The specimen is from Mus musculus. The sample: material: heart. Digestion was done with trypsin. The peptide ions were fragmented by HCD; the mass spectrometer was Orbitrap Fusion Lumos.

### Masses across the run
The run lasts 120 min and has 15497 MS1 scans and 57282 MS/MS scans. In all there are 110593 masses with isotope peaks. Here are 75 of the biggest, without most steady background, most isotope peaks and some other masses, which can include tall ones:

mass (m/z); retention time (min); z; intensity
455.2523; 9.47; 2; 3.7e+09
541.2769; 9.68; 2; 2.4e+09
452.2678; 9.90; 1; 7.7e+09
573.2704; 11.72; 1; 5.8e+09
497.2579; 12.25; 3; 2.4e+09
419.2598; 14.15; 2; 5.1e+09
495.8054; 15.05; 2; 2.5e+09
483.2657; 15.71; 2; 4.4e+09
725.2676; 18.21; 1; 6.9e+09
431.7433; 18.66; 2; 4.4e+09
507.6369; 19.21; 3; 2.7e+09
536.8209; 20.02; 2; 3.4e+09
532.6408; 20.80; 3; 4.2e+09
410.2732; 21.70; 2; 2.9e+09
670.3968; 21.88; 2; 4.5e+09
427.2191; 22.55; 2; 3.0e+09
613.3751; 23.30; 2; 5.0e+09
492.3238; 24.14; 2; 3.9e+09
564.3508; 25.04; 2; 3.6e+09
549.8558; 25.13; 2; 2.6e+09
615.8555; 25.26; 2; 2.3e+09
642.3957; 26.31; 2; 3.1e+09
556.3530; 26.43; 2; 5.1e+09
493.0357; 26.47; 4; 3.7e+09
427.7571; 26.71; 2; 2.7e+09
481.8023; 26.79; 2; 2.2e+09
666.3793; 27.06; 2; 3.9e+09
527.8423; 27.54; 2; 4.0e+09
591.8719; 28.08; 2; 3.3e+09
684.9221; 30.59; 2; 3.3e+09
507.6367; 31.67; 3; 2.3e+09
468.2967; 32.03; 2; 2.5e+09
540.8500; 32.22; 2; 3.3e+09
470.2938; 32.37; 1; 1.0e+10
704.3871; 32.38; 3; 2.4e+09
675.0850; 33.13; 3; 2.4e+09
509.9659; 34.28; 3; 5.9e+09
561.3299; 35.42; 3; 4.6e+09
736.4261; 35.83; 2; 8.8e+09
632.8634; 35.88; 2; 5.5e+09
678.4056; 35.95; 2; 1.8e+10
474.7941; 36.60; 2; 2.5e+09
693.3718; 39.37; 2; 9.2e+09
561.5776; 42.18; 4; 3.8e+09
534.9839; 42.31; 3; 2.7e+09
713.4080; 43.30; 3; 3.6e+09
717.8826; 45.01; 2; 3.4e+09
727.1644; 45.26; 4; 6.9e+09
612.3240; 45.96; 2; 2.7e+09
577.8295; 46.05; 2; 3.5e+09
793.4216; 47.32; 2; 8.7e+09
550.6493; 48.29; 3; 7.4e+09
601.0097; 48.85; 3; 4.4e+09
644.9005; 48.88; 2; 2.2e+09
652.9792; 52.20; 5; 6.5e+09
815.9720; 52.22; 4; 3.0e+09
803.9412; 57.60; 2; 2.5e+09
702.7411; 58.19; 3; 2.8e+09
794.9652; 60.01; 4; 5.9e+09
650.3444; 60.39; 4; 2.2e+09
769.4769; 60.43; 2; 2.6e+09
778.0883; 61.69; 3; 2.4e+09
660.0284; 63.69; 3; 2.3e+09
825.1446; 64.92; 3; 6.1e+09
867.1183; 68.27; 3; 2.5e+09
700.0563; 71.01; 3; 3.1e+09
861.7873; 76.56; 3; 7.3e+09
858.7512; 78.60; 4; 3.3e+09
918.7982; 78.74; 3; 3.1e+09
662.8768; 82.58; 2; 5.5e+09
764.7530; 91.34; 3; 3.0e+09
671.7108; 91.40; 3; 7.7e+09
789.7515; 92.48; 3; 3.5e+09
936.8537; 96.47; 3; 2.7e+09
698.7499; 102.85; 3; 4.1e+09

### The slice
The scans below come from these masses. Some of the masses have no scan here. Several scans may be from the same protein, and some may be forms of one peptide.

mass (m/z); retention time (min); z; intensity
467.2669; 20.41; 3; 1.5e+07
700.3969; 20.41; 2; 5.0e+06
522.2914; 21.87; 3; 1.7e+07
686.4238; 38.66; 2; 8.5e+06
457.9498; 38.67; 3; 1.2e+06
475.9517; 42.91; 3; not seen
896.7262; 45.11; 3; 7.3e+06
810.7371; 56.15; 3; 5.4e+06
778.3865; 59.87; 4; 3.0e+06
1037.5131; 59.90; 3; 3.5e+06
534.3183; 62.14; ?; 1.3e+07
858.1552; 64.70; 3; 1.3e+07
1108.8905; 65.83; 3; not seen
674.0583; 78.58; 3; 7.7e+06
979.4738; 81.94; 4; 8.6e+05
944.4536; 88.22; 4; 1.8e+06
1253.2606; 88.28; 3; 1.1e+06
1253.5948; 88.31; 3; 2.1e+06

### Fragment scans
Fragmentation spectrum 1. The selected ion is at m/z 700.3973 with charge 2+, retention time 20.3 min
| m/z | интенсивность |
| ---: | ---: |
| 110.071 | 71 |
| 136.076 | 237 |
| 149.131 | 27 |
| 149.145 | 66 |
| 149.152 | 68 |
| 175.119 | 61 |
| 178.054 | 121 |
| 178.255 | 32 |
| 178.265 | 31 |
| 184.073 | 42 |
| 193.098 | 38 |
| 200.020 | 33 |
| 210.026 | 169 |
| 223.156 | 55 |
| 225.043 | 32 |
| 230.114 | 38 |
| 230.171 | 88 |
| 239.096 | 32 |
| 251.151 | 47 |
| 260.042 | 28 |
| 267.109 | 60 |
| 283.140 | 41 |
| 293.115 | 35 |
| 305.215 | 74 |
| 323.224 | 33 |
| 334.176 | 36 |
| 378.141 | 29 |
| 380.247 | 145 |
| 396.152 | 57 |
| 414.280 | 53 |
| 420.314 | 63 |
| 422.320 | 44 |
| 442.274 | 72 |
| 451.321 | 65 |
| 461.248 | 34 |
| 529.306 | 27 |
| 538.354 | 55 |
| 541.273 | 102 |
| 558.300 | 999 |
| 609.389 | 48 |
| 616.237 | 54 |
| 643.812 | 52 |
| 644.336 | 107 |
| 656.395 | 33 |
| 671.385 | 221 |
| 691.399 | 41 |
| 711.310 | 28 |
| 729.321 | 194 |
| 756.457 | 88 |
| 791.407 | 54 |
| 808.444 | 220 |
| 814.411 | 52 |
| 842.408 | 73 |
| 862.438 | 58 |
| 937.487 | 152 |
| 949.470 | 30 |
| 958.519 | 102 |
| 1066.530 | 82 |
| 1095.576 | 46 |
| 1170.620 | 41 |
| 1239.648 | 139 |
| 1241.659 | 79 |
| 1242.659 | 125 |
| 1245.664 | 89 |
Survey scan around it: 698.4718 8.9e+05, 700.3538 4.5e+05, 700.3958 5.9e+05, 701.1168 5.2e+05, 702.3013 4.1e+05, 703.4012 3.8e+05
Leading candidate: [TMTpro]-HSDFASK[TMTpro]
ID confidence: 0.99
Source protein: Vitamin D-binding protein (Gc, P21614)
Labelled peaks: y1+ at 451.32, y2+ at 538.35, y3+ at 609.39, y4+ at 756.46, y6+ at 958.52, b1+ at 442.27, b2+ at 529.31, b3+ at 644.34, b4+ at 791.41, b5+ at 862.44, b6+ at 949.47, a1+ at 414.28, precursor-H2O++ at 691.40, Imm-H at 110.07, intact tag at 305.22

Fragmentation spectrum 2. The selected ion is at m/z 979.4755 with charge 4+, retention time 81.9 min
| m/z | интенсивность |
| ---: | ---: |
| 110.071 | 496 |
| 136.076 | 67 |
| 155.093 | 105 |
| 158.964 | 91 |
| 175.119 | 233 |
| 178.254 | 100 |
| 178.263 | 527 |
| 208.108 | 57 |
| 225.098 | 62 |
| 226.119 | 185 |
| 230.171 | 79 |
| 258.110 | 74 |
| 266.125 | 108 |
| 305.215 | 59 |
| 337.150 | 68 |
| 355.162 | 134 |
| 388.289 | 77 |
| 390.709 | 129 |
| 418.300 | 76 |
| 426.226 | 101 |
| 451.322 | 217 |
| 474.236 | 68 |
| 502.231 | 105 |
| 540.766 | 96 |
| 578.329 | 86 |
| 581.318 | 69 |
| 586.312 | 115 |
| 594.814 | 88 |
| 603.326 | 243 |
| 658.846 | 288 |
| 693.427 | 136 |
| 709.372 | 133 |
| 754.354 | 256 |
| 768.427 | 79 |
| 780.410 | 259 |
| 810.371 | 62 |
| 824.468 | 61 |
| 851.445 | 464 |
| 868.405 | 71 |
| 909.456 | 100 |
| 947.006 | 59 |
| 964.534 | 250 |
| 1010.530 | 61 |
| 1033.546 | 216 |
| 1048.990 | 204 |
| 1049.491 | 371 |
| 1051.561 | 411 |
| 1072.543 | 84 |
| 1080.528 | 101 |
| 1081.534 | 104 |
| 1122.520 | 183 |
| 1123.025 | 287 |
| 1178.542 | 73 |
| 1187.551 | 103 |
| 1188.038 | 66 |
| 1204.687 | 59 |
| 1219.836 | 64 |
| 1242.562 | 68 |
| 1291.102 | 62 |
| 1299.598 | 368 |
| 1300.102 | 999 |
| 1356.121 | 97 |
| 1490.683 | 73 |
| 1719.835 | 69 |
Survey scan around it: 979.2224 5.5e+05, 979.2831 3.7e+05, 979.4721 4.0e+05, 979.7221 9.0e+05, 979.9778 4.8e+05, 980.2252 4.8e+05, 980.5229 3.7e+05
Leading candidate: [TMTpro]-LC[Carbamidomethyl]MAALSHQPQEFPTYVEPTNDEIC[Carbamidomethyl]EAFRR isolated at M+1
ID confidence: 0.99
Source protein: Vitamin D-binding protein (Gc, P21614)
Labelled peaks: y1+ at 175.12, y8+ at 1080.53, y8++ at 540.77, y12++ at 754.35, y14++ at 868.41, y17++ at 1048.99, y18++ at 1122.52, y21++ at 1299.60, b1+ at 418.30, b2+ at 578.33, b3+ at 709.37, b4+ at 780.41, b5+ at 851.45, b6+ at 964.53, b7+ at 1051.56, b8++ at 594.81, b9++ at 658.85, b13++ at 909.46, y9-NH3+ at 1178.54, y12-NH3+ at 1490.68, y13-NH3++ at 810.37, y20-NH3++ at 1242.56, y21-NH3++ at 1291.10, b7-H2O+ at 1033.55, b16-NH3++ at 1081.53, internal SH at 225.10, internal QP at 226.12, internal QE at 258.11, internal HQ at 266.13, internal PQE-H2O at 337.15, internal PQE at 355.16, internal PQEF at 502.23, Imm-H at 110.07, Imm-Y at 136.08, intact tag at 305.22, y17++ isotope at 1049.49, y18++ isotope at 1123.03, y21++ isotope at 1300.10

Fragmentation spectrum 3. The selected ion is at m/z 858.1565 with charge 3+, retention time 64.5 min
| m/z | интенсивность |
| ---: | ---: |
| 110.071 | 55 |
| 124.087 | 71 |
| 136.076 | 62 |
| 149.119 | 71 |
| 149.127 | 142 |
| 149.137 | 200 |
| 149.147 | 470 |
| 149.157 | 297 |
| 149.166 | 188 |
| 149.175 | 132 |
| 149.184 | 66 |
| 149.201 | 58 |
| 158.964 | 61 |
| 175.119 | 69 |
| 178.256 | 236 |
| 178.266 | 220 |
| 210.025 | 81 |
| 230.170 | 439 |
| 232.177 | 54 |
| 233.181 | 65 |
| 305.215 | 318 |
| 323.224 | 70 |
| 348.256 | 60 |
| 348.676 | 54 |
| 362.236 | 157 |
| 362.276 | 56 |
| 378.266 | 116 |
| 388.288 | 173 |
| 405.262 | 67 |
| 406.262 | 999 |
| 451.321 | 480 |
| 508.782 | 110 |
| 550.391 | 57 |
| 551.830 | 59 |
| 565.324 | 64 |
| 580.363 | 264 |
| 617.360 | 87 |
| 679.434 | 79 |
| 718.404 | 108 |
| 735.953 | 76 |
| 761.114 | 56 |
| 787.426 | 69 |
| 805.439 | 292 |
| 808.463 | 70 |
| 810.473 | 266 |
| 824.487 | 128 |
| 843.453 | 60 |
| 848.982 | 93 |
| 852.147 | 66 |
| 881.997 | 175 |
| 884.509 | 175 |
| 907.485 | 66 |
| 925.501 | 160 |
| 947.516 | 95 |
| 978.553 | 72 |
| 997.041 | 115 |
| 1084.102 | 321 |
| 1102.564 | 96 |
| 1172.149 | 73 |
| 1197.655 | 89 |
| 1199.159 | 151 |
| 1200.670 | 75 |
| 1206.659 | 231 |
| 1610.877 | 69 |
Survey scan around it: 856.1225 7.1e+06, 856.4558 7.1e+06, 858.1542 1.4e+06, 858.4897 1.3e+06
Leading candidate: [TMTpro]-TPNTSPAELK[TMTpro]DMVEK[TMTpro]
ID confidence: 0.99
Source protein: Vitamin D-binding protein (Gc, P21614)
Labelled peaks: y1+ at 451.32, y2+ at 580.36, y3+ at 679.43, y4+ at 810.47, y5+ at 925.50, y7++ at 735.95, y10++ at 884.51, y12++ at 978.55, y14++ at 1084.10, b1+ at 406.26, b3+ at 617.36, b4+ at 718.40, b5+ at 805.44, b8+ at 1102.56, b10++ at 824.49, b11++ at 882.00, b12++ at 947.52, b13++ at 997.04, y5-H2O+ at 907.49, b5-H2O+ at 787.43, b9-H2O+ at 1197.66, a1+ at 378.27, precursor-H2O+++ at 852.15, intact tag at 305.22

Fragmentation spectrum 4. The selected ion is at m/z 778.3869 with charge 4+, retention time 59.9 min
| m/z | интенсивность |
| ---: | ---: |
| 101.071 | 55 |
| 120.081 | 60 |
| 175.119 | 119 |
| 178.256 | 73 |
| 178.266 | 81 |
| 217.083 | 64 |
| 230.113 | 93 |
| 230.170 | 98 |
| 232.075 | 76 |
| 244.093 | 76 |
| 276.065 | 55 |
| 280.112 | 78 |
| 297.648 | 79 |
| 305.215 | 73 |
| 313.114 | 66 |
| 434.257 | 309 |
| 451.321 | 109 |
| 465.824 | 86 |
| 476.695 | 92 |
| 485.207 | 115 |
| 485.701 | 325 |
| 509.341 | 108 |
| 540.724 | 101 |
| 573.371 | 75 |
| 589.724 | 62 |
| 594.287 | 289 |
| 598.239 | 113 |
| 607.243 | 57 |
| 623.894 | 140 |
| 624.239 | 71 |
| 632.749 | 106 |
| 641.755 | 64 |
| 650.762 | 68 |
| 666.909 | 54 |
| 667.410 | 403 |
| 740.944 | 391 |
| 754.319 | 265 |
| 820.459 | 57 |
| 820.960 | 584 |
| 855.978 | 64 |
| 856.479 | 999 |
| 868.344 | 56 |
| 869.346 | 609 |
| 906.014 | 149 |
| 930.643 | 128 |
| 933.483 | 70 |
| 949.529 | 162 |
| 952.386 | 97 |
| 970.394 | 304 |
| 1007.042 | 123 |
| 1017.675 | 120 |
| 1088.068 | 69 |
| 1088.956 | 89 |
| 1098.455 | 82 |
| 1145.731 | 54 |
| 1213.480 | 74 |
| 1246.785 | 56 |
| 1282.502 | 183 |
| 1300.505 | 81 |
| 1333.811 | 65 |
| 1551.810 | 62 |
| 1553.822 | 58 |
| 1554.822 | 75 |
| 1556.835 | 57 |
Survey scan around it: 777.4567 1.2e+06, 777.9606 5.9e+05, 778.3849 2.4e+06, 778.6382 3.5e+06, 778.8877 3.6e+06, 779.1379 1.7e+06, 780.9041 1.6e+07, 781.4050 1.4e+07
Leading candidate: [TMTpro]-EC[Carbamidomethyl]C[Carbamidomethyl]DTQDSVAC[Carbamidomethyl]FSTQSPLLK[TMTpro]R
ID confidence: 0.99
Source protein: Vitamin D-binding protein (Gc, P21614)
Labelled peaks: y1+ at 175.12, y5+ at 930.64, y5++ at 465.82, y6+ at 1017.68, y6++ at 509.34, y7+ at 1145.73, y7++ at 573.37, y8+ at 1246.79, y8++ at 623.89, y9+ at 1333.81, y9++ at 667.41, y10++ at 740.94, y11++ at 820.96, y12++ at 856.48, y13++ at 906.01, y14++ at 949.53, y15++ at 1007.04, b1+ at 434.26, b2+ at 594.29, b3+ at 754.32, b4+ at 869.35, b5+ at 970.39, b6+ at 1098.46, b7+ at 1213.48, b8+ at 1300.51, b5-H2O+ at 952.39, b8-H2O+ at 1282.50, internal DT at 217.08, internal TQ at 230.11, internal AC[Carbamidomethyl] at 232.08, internal QD at 244.09, internal C[Carbamidomethyl]D at 276.07, Imm-Q at 101.07, Imm-F at 120.08, intact tag at 305.22

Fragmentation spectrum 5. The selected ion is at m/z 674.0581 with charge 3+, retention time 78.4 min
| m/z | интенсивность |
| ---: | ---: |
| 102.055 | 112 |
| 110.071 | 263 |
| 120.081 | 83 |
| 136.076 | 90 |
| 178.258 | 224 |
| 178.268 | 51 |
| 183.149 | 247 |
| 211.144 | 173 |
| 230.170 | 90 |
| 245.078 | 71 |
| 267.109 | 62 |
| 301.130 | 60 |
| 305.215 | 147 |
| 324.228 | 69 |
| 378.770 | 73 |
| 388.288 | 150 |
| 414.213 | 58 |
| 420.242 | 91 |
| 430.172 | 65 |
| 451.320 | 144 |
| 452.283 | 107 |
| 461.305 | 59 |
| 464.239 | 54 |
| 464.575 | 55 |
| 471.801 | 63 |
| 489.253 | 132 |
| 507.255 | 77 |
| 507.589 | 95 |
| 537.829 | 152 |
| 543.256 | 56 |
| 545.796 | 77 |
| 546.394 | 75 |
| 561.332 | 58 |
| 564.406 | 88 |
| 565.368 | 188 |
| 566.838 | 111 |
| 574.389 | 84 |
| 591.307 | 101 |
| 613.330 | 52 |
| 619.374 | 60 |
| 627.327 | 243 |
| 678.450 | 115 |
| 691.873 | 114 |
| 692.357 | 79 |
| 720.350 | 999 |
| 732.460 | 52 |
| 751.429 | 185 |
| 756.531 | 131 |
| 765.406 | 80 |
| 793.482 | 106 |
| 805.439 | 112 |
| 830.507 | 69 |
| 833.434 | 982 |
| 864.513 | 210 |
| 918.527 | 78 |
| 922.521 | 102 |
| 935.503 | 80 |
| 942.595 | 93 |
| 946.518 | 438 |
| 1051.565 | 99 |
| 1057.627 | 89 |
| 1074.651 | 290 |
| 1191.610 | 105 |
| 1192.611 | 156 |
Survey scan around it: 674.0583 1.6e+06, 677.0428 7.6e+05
Leading candidate: [TMTpro]-DNGELLPILK[TMTpro]GEN
ID confidence: 0.99
Source protein: Glutaredoxin-3 (Glrx3, Q9CQM9)
Labelled peaks: y4+ at 751.43, y5+ at 864.51, y7+ at 1074.65, y7++ at 537.83, b1+ at 420.24, b3+ at 591.31, b4+ at 720.35, b5+ at 833.43, b6+ at 946.52, y2-NH3+ at 245.08, y7-NH3+ at 1057.63, a4+ at 692.36, a5+ at 805.44, a6+ at 918.53, internal LLP at 324.23, internal K[TMTpro]GE at 619.37, internal LK[TMTpro]GE at 732.46, internal PILK[TMTpro] at 756.53, internal PILK[TMTpro]GE at 942.60, Imm-E at 102.06, intact tag at 305.22

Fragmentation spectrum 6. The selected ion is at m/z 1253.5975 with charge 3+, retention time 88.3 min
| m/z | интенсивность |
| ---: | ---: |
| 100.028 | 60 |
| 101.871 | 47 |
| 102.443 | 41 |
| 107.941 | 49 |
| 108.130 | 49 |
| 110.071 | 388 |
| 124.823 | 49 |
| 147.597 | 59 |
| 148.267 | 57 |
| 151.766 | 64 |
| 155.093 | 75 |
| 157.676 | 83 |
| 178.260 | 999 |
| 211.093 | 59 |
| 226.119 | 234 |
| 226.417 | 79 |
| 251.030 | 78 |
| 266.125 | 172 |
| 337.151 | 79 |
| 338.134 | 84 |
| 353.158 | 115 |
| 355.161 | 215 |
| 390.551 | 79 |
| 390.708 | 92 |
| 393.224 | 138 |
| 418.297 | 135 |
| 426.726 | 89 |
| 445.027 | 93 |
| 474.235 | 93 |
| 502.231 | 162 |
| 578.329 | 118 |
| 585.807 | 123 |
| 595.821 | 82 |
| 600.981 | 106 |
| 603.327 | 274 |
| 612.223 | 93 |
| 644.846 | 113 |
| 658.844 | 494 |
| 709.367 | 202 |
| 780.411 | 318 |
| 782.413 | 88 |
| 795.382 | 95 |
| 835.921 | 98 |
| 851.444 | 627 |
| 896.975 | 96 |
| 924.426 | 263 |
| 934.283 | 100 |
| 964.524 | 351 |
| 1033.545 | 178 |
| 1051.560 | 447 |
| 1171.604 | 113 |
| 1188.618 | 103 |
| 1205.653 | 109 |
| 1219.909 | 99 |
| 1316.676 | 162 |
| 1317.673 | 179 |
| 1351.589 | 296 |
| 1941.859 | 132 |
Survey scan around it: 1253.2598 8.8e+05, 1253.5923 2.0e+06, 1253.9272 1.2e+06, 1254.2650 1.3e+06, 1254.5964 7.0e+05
Leading candidate: [TMTpro]-LC[Carbamidomethyl]MAALSHQPQEFPTYVEPTNDEIC[Carbamidomethyl]EAFR isolated at M+1
ID confidence: 0.98
Source protein: Vitamin D-binding protein (Gc, P21614)
Labelled peaks: y3+ at 393.22, y6+ at 795.38, y7+ at 924.43, y11+ at 1351.59, b1+ at 418.30, b2+ at 578.33, b3+ at 709.37, b4+ at 780.41, b5+ at 851.44, b6+ at 964.52, b7+ at 1051.56, b8+ at 1188.62, b9+ at 1316.68, b9++ at 658.84, b12++ at 835.92, b7-H2O+ at 1033.55, b8-H2O++ at 585.81, internal QP at 226.12, internal HQ at 266.13, internal PQE-H2O at 337.15, internal SHQ at 353.16, internal PQE at 355.16, internal PQEF at 502.23, Imm-H at 110.07, b9+ isotope at 1317.67

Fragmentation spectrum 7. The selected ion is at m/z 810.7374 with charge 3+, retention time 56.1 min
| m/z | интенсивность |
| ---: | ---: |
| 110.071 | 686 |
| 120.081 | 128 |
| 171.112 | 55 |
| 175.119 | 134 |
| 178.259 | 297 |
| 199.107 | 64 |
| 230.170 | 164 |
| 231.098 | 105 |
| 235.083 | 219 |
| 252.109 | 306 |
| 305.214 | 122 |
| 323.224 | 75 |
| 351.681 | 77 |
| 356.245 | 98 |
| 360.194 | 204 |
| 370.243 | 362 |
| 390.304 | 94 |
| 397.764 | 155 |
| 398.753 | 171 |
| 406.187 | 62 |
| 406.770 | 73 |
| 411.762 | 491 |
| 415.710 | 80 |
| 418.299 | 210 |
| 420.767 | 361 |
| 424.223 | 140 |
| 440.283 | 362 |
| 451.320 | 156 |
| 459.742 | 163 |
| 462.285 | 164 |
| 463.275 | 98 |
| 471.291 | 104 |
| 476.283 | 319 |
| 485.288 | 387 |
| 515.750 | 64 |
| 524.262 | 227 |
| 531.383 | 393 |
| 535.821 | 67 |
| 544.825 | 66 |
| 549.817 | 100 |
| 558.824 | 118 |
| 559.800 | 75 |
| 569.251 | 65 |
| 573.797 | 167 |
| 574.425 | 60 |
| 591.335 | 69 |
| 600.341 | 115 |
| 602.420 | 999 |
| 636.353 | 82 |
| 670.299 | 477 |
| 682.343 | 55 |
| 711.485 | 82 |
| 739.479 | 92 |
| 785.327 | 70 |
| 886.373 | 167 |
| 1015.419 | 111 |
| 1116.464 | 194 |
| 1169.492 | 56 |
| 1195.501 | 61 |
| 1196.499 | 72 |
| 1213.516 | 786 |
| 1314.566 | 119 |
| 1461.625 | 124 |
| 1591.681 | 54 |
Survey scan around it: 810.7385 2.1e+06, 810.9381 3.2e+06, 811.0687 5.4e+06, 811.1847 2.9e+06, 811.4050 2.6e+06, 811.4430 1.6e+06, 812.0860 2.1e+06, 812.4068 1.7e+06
Leading candidate: [TMTpro]-ILAHTEFTPTETDTYAC[Carbamidomethyl]R
ID confidence: 0.99
Source protein: Beta-2-microglobulin (B2m, P01887)
Labelled peaks: y1+ at 175.12, y3+ at 406.19, y4+ at 569.25, y5+ at 670.30, y6+ at 785.33, y7+ at 886.37, y8+ at 1015.42, y9+ at 1116.46, y10+ at 1213.52, y11+ at 1314.57, y12+ at 1461.63, b1+ at 418.30, b2+ at 531.38, b3+ at 602.42, b4+ at 739.48, b4++ at 370.24, b5++ at 420.77, b6++ at 485.29, b7++ at 558.82, y10-H2O+ at 1195.50, y10-NH3+ at 1196.50, b5-H2O++ at 411.76, b6-H2O++ at 476.28, b7-H2O++ at 549.82, b8-H2O++ at 600.34, a1+ at 390.30, a3+ at 574.43, a4+ at 711.49, internal TP-CO at 171.11, internal TP at 199.11, internal TE at 231.10, Imm-H at 110.07, Imm-F at 120.08, intact tag at 305.21

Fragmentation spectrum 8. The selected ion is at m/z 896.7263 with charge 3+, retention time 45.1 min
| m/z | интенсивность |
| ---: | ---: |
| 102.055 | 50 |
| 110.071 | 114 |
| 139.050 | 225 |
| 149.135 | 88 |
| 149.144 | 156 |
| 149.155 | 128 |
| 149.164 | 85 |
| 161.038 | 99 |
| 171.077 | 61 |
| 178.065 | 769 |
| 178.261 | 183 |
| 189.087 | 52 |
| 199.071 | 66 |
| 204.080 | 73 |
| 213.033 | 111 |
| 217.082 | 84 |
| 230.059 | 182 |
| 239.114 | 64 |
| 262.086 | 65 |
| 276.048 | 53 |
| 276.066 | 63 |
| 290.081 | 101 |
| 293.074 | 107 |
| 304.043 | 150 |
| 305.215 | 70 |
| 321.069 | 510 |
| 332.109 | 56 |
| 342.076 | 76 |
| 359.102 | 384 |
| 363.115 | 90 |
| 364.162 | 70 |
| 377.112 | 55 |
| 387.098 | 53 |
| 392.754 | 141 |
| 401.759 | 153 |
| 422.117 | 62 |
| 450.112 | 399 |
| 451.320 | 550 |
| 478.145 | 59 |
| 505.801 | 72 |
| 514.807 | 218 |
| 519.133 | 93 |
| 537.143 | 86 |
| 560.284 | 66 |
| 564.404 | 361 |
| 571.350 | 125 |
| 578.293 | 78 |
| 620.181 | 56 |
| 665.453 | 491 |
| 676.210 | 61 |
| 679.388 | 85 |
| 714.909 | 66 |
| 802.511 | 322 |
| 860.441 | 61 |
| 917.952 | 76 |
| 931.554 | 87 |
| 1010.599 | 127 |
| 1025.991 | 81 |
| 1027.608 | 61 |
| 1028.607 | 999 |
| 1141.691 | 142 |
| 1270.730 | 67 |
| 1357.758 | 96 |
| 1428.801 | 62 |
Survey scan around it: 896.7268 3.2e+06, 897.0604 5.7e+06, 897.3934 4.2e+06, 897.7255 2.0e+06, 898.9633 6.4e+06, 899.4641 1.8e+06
Leading candidate: C[Carbamidomethyl]C[Carbamidomethyl]ESTSEDC[Carbamidomethyl]MASELPEHTIK[TMTpro]
ID confidence: 0.99
Source protein: Vitamin D-binding protein (Gc, P21614)
Labelled peaks: y1+ at 451.32, y2+ at 564.40, y3+ at 665.45, y4+ at 802.51, y4++ at 401.76, y5+ at 931.55, y6+ at 1028.61, y6++ at 514.81, y7+ at 1141.69, y7++ at 571.35, y8+ at 1270.73, y9+ at 1357.76, y9++ at 679.39, y10+ at 1428.80, y10++ at 714.91, y12++ at 860.44, y13++ at 917.95, y15++ at 1025.99, b2+ at 321.07, b3+ at 450.11, b4+ at 537.14, y4-H2O++ at 392.75, y6-H2O+ at 1010.60, y6-H2O++ at 505.80, b4-H2O+ at 519.13, b5-H2O+ at 620.18, a2+ at 293.07, a3+ at 422.12, internal ST-H2O at 171.08, internal ST at 189.09, internal ES-H2O at 199.07, internal ES at 217.08, internal HT at 239.11, internal C[Carbamidomethyl]E-CO at 262.09, internal DC[Carbamidomethyl] at 276.07, internal C[Carbamidomethyl]E at 290.08, internal SED at 332.11, internal C[Carbamidomethyl]ES-H2O at 359.10, internal C[Carbamidomethyl]MA at 363.12, internal PEH at 364.16, internal C[Carbamidomethyl]ES at 377.11, internal DC[Carbamidomethyl]MA at 478.15, internal PEHTI at 578.29, Imm-E at 102.06, Imm-H at 110.07, intact tag at 305.22

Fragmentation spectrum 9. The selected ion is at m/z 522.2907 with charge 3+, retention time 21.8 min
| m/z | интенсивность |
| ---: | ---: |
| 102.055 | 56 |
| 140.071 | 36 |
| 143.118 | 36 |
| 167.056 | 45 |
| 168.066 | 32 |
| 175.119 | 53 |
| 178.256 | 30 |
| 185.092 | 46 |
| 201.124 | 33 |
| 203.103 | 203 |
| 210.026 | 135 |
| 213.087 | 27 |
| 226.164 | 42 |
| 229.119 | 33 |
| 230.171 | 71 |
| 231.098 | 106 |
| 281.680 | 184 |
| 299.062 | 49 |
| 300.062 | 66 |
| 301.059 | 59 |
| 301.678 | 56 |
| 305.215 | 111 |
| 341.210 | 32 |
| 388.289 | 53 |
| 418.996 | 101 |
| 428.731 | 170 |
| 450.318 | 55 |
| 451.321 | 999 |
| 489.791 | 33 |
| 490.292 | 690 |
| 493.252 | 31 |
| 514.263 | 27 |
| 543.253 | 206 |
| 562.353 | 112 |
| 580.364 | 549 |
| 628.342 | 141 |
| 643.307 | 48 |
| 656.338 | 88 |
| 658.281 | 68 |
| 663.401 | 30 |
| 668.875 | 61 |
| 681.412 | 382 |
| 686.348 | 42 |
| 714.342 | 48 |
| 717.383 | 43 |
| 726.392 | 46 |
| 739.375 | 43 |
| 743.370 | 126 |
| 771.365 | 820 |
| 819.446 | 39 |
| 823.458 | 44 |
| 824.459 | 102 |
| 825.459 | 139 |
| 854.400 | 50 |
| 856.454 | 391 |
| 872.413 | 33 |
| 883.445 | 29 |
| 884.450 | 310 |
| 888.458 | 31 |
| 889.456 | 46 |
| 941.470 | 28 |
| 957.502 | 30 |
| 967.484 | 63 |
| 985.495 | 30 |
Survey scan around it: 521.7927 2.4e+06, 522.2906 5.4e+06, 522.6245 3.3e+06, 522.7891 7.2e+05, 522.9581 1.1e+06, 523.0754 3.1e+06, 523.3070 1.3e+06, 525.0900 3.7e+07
Leading candidate: LDEREAGITEK[TMTpro]
ID confidence: 0.99
Source protein: Triosephosphate isomerase (Tpi1, P17751)
Labelled peaks: y1+ at 451.32, y1++ at 226.16, y2+ at 580.36, y3+ at 681.41, y3++ at 341.21, y9++ at 668.88, y10++ at 726.39, b2+ at 229.12, b4+ at 514.26, b5+ at 643.31, b6+ at 714.34, b7+ at 771.37, b8+ at 884.45, b9+ at 985.50, b9++ at 493.25, y2-H2O+ at 562.35, y2-H2O++ at 281.68, y3-H2O+ at 663.40, y10-H2O++ at 717.38, b9-H2O+ at 967.48, a2+ at 201.12, a6+ at 686.35, a7+ at 743.37, a8+ at 856.45, a9+ at 957.50, internal TE-CO at 203.10, internal TE-H2O at 213.09, internal TE at 231.10, Imm-E at 102.06, intact tag at 305.22

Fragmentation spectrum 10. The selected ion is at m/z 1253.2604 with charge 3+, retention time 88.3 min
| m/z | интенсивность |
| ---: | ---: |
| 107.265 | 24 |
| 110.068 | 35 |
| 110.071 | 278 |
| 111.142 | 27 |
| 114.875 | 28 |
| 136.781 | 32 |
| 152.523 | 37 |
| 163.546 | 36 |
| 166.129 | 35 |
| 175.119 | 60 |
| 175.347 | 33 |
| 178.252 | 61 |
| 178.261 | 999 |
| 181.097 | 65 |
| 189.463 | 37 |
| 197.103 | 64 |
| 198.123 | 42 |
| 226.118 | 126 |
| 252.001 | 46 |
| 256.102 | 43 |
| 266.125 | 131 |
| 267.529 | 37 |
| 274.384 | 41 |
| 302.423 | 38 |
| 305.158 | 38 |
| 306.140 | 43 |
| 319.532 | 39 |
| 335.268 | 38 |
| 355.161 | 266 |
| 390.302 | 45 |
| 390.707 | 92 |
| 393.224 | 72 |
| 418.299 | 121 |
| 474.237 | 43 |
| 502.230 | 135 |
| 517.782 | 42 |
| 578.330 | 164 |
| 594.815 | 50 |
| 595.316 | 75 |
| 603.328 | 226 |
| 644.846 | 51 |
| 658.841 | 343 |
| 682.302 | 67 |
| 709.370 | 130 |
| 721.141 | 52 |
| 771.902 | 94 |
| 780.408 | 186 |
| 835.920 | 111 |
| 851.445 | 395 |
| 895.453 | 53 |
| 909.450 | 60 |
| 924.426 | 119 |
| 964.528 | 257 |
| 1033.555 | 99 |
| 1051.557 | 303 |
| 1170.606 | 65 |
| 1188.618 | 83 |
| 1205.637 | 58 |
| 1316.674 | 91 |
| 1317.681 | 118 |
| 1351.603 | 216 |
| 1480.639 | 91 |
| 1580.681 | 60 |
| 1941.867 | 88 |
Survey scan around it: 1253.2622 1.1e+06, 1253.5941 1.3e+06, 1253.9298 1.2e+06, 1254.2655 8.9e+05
Leading candidate: [TMTpro]-LC[Carbamidomethyl]MAALSHQPQEFPTYVEPTNDEIC[Carbamidomethyl]EAFR
ID confidence: 0.99
Source protein: Vitamin D-binding protein (Gc, P21614)
Labelled peaks: y1+ at 175.12, y3+ at 393.22, y5+ at 682.30, y7+ at 924.43, y11+ at 1351.60, y12+ at 1480.64, b1+ at 418.30, b2+ at 578.33, b3+ at 709.37, b4+ at 780.41, b5+ at 851.45, b6+ at 964.53, b7+ at 1051.56, b8+ at 1188.62, b8++ at 594.82, b9+ at 1316.67, b9++ at 658.84, b12++ at 835.92, b13++ at 909.45, y2-NH3+ at 305.16, b7-H2O+ at 1033.56, b8-H2O+ at 1170.61, a1+ at 390.30, internal QP-CO at 198.12, internal QP at 226.12, internal HQ at 266.13, internal PQE at 355.16, internal PQEF at 502.23, Imm-H at 110.07, b9+ isotope at 1317.68

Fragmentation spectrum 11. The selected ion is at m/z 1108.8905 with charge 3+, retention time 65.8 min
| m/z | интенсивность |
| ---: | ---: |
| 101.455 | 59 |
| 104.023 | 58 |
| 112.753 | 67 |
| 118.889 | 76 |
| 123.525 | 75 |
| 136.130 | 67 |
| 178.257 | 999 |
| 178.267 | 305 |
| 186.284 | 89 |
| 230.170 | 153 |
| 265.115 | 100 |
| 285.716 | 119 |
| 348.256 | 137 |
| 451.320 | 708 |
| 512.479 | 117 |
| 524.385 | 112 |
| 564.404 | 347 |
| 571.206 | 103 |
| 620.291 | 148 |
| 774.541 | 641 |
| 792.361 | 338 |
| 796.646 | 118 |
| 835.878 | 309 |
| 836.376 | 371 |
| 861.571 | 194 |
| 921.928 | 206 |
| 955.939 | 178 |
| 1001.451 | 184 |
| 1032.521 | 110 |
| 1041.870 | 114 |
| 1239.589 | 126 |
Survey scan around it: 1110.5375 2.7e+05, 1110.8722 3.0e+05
Leading candidate: [TMTpro]-TLREC[Carbamidomethyl]C[Carbamidomethyl]DTQDSVAC[Carbamidomethyl]FSTQSPLLK[TMTpro]
ID confidence: 0.90
Source protein: Vitamin D-binding protein (Gc, P21614)
Labelled peaks: y1+ at 451.32, y2+ at 564.40, y4+ at 774.54, y5+ at 861.57, b7+ at 1239.59, b7++ at 620.29, b10++ at 792.36, b11++ at 835.88, b11++ isotope at 836.38

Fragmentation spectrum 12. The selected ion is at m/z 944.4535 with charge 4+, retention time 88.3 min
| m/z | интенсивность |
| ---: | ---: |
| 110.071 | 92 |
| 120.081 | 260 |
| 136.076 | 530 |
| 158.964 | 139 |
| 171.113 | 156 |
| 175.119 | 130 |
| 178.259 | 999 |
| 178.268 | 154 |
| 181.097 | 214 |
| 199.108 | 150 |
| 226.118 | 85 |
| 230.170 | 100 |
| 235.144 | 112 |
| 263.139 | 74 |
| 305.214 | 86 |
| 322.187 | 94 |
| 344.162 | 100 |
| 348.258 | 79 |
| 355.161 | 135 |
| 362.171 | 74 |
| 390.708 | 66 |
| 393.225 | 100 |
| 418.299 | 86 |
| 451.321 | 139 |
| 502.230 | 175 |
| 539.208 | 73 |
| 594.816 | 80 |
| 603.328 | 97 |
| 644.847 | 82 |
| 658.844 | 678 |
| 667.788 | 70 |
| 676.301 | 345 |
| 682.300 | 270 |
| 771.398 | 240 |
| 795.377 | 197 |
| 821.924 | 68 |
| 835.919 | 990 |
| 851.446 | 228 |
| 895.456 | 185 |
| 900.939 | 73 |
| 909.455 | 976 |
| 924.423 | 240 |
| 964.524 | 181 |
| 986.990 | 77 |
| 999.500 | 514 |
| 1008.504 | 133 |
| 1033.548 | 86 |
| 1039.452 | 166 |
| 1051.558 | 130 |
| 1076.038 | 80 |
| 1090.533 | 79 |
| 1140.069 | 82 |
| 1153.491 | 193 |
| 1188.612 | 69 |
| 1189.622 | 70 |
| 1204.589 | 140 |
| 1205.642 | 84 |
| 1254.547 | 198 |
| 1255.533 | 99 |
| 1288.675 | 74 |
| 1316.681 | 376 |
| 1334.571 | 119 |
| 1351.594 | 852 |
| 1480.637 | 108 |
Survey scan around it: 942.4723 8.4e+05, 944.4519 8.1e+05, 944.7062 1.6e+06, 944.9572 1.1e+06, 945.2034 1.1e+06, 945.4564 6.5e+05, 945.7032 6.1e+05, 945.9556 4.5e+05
Leading candidate: [TMTpro]-LC[Carbamidomethyl]MAALSHQPQEFP[Oxidation]TYVEPTNDEIC[Carbamidomethyl]EAFR isolated at M+1
ID confidence: 0.90
Source protein: Vitamin D-binding protein (Gc, P21614)
Labelled peaks: y1+ at 175.12, y2+ at 322.19, y3+ at 393.23, y5+ at 682.30, y6+ at 795.38, y7+ at 924.42, y8+ at 1039.45, y9+ at 1153.49, y10+ at 1254.55, y11+ at 1351.59, y11++ at 676.30, y12+ at 1480.64, b1+ at 418.30, b5+ at 851.45, b6+ at 964.52, b7+ at 1051.56, b8+ at 1188.61, b8++ at 594.82, b9+ at 1316.68, b9++ at 658.84, b11++ at 771.40, b12++ at 835.92, b13++ at 909.46, y11-NH3+ at 1334.57, y11-NH3++ at 667.79, b7-H2O+ at 1033.55, b13-NH3++ at 900.94, a9+ at 1288.68, internal PT-CO at 171.11, internal PT-H2O at 181.10, internal PT at 199.11, internal QP at 226.12, internal YV-CO at 235.14, internal YV at 263.14, internal FP[Oxidation]T-H2O at 344.16, internal PQE at 355.16, internal FP[Oxidation]T at 362.17, internal PQEF at 502.23, Imm-H at 110.07, Imm-F at 120.08, Imm-Y at 136.08, intact tag at 305.21, b8+ isotope at 1189.62

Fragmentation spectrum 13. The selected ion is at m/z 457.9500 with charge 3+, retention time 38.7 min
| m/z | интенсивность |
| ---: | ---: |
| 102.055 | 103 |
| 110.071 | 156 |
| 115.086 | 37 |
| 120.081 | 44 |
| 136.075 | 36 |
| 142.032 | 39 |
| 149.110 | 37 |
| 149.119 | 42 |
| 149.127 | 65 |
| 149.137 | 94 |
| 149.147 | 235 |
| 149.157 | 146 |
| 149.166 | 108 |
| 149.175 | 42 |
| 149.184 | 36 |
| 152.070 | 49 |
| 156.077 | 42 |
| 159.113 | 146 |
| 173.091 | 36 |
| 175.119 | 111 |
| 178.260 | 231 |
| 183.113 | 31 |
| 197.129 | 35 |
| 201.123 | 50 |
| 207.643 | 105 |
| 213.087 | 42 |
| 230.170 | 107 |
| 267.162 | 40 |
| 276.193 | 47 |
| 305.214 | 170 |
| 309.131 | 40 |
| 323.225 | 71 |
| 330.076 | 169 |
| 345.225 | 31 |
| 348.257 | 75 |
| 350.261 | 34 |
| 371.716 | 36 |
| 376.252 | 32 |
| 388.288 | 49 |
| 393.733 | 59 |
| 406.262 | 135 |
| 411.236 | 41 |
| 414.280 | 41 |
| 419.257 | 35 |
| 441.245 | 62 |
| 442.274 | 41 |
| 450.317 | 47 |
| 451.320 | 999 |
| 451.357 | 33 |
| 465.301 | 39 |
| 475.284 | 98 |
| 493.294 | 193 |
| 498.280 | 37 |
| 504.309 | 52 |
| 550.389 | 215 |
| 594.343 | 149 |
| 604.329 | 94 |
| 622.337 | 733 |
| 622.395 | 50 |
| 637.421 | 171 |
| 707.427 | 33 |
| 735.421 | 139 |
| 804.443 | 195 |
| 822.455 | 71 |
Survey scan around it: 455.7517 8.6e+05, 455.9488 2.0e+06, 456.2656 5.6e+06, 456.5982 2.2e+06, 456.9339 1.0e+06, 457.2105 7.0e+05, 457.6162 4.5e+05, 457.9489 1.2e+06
Leading candidate: [TMTpro]-TSELSVK[TMTpro]
ID confidence: 0.99
Source protein: Vitamin D-binding protein (Gc, P21614)
Labelled peaks: y1+ at 451.32, y2+ at 550.39, y3+ at 637.42, b1+ at 406.26, b2+ at 493.29, b3+ at 622.34, b4+ at 735.42, b5+ at 822.46, b2-H2O+ at 475.28, b3-H2O+ at 604.33, b5-H2O+ at 804.44, a2+ at 465.30, a3+ at 594.34, a4+ at 707.43, internal LS-H2O at 183.11, internal LS at 201.12, Imm-E at 102.06, intact tag at 305.21

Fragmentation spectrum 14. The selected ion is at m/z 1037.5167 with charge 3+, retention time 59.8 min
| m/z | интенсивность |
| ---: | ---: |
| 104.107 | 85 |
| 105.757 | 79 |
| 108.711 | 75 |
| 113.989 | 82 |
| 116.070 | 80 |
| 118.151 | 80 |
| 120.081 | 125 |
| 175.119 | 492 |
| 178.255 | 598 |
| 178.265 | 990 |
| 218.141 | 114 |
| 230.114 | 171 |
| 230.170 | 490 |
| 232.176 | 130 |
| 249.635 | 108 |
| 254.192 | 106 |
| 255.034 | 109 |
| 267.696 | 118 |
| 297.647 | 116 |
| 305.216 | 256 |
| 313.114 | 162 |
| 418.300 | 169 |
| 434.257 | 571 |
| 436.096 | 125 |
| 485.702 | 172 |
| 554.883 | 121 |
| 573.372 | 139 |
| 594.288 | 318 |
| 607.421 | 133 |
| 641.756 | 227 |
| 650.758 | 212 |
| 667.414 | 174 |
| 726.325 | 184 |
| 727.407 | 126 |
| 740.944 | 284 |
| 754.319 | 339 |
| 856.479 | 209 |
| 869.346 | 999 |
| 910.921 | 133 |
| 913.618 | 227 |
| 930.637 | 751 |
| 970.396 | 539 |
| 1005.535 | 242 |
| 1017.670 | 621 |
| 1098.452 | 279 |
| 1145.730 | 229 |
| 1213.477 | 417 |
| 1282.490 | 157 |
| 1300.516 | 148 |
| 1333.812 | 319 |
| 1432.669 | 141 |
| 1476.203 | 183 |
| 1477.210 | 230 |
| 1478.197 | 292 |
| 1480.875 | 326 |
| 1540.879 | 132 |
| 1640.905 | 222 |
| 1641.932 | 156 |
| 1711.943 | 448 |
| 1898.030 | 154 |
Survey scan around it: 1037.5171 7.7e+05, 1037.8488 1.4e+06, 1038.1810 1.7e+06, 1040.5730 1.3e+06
Same neutral mass as scan 4, at another charge and at about the same time. Shared peaks include that scan's y5+, y6+, y7+, y7++, y9+, y9++, y10++ and y12++.
Leading candidate: [TMTpro]-EC[Carbamidomethyl]C[Carbamidomethyl]DTQDSVAC[Carbamidomethyl]FSTQSPLLK[TMTpro]R
ID confidence: 0.99
Source protein: Vitamin D-binding protein (Gc, P21614)
Labelled peaks: y1+ at 175.12, y2+ at 607.42, y5+ at 930.64, y6+ at 1017.67, y7+ at 1145.73, y7++ at 573.37, y9+ at 1333.81, y9++ at 667.41, y10+ at 1480.88, y10++ at 740.94, y11+ at 1640.91, y12+ at 1711.94, y12++ at 856.48, y14+ at 1898.03, b1+ at 434.26, b2+ at 594.29, b3+ at 754.32, b4+ at 869.35, b5+ at 970.40, b6+ at 1098.45, b7+ at 1213.48, b8+ at 1300.52, y5-NH3+ at 913.62, b8-H2O+ at 1282.49, a3+ at 726.33, internal TQ at 230.11, internal C[Carbamidomethyl]C[Carbamidomethyl]D at 436.10, Imm-F at 120.08, intact tag at 305.22

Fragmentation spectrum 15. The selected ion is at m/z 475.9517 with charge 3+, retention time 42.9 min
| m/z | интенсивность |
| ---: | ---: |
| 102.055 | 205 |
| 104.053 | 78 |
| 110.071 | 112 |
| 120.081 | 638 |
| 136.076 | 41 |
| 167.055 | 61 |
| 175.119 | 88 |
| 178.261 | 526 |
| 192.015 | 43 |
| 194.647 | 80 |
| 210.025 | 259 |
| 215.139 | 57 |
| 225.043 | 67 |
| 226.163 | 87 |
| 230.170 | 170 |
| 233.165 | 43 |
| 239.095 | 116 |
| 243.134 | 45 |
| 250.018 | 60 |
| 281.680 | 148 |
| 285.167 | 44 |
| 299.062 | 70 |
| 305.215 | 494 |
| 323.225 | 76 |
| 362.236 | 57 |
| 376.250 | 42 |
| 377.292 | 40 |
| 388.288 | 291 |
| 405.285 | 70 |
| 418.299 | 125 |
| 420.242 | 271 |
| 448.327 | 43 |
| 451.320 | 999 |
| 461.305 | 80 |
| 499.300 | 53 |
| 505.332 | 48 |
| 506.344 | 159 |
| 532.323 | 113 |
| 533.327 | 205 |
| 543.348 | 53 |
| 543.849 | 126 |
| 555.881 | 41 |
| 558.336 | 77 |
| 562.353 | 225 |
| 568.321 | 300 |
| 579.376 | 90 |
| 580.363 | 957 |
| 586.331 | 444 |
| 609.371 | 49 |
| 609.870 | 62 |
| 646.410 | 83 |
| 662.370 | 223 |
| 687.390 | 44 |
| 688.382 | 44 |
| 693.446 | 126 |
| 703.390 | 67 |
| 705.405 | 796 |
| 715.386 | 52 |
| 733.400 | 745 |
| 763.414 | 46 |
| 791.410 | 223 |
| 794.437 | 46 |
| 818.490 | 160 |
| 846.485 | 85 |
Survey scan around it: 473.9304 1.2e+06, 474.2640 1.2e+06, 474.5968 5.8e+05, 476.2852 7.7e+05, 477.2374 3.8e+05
Leading candidate: RQLTSFIEK[TMTpro]
ID confidence: 0.99
Source protein: Vitamin D-binding protein (Gc, P21614)
Labelled peaks: y1+ at 451.32, y1++ at 226.16, y2+ at 580.36, y3+ at 693.45, b2+ at 285.17, b4+ at 499.30, b5+ at 586.33, b6+ at 733.40, b7+ at 846.49, y2-H2O+ at 562.35, y2-H2O++ at 281.68, b5-H2O+ at 568.32, b6-H2O+ at 715.39, a5+ at 558.34, a6+ at 705.41, a7+ at 818.49, internal LT at 215.14, internal IE at 243.13, Imm-E at 102.06, Imm-F at 120.08, intact tag at 305.22

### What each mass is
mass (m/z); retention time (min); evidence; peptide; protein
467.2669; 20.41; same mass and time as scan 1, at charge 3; [TMTpro]-HSDFASK[TMTpro]; Gc
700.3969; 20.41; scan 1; [TMTpro]-HSDFASK[TMTpro]; Gc
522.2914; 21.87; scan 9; LDEREAGITEK[TMTpro]; Tpi1
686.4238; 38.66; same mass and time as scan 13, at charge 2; [TMTpro]-TSELSVK[TMTpro]; Gc
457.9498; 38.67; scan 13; [TMTpro]-TSELSVK[TMTpro]; Gc
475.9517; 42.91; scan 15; RQLTSFIEK[TMTpro]; Gc
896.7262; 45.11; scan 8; C[Carbamidomethyl]C[Carbamidomethyl]ESTSEDC[Carbamidomethyl]MASELPEHTIK[TMTpro]; Gc
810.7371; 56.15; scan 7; [TMTpro]-ILAHTEFTPTETDTYAC[Carbamidomethyl]R; B2m
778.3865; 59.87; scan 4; [TMTpro]-EC[Carbamidomethyl]C[Carbamidomethyl]DTQDSVAC[Carbamidomethyl]FSTQSPLLK[TMTpro]R; Gc
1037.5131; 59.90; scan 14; [TMTpro]-EC[Carbamidomethyl]C[Carbamidomethyl]DTQDSVAC[Carbamidomethyl]FSTQSPLLK[TMTpro]R; Gc
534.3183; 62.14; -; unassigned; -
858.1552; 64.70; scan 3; [TMTpro]-TPNTSPAELK[TMTpro]DMVEK[TMTpro]; Gc
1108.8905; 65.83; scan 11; [TMTpro]-TLREC[Carbamidomethyl]C[Carbamidomethyl]DTQDSVAC[Carbamidomethyl]FSTQSPLLK[TMTpro]; Gc
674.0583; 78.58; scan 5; [TMTpro]-DNGELLPILK[TMTpro]GEN; Glrx3
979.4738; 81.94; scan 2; [TMTpro]-LC[Carbamidomethyl]MAALSHQPQEFPTYVEPTNDEIC[Carbamidomethyl]EAFRR isolated at M+1; Gc
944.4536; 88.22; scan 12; [TMTpro]-LC[Carbamidomethyl]MAALSHQPQEFP[Oxidation]TYVEPTNDEIC[Carbamidomethyl]EAFR isolated at M+1; Gc
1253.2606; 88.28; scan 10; [TMTpro]-LC[Carbamidomethyl]MAALSHQPQEFPTYVEPTNDEIC[Carbamidomethyl]EAFR; Gc
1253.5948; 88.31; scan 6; [TMTpro]-LC[Carbamidomethyl]MAALSHQPQEFPTYVEPTNDEIC[Carbamidomethyl]EAFR isolated at M+1; Gc

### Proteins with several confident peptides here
- Scans 1, 2, 3, 4, 6, 8, 10, 11, 12, 13, 14 and 15: 9 peptides of Vitamin D-binding protein (Gc, P21614). These scans cover residues 88-94, 121-150, 265-284, 371-402 and 430-451 of its 476 residues.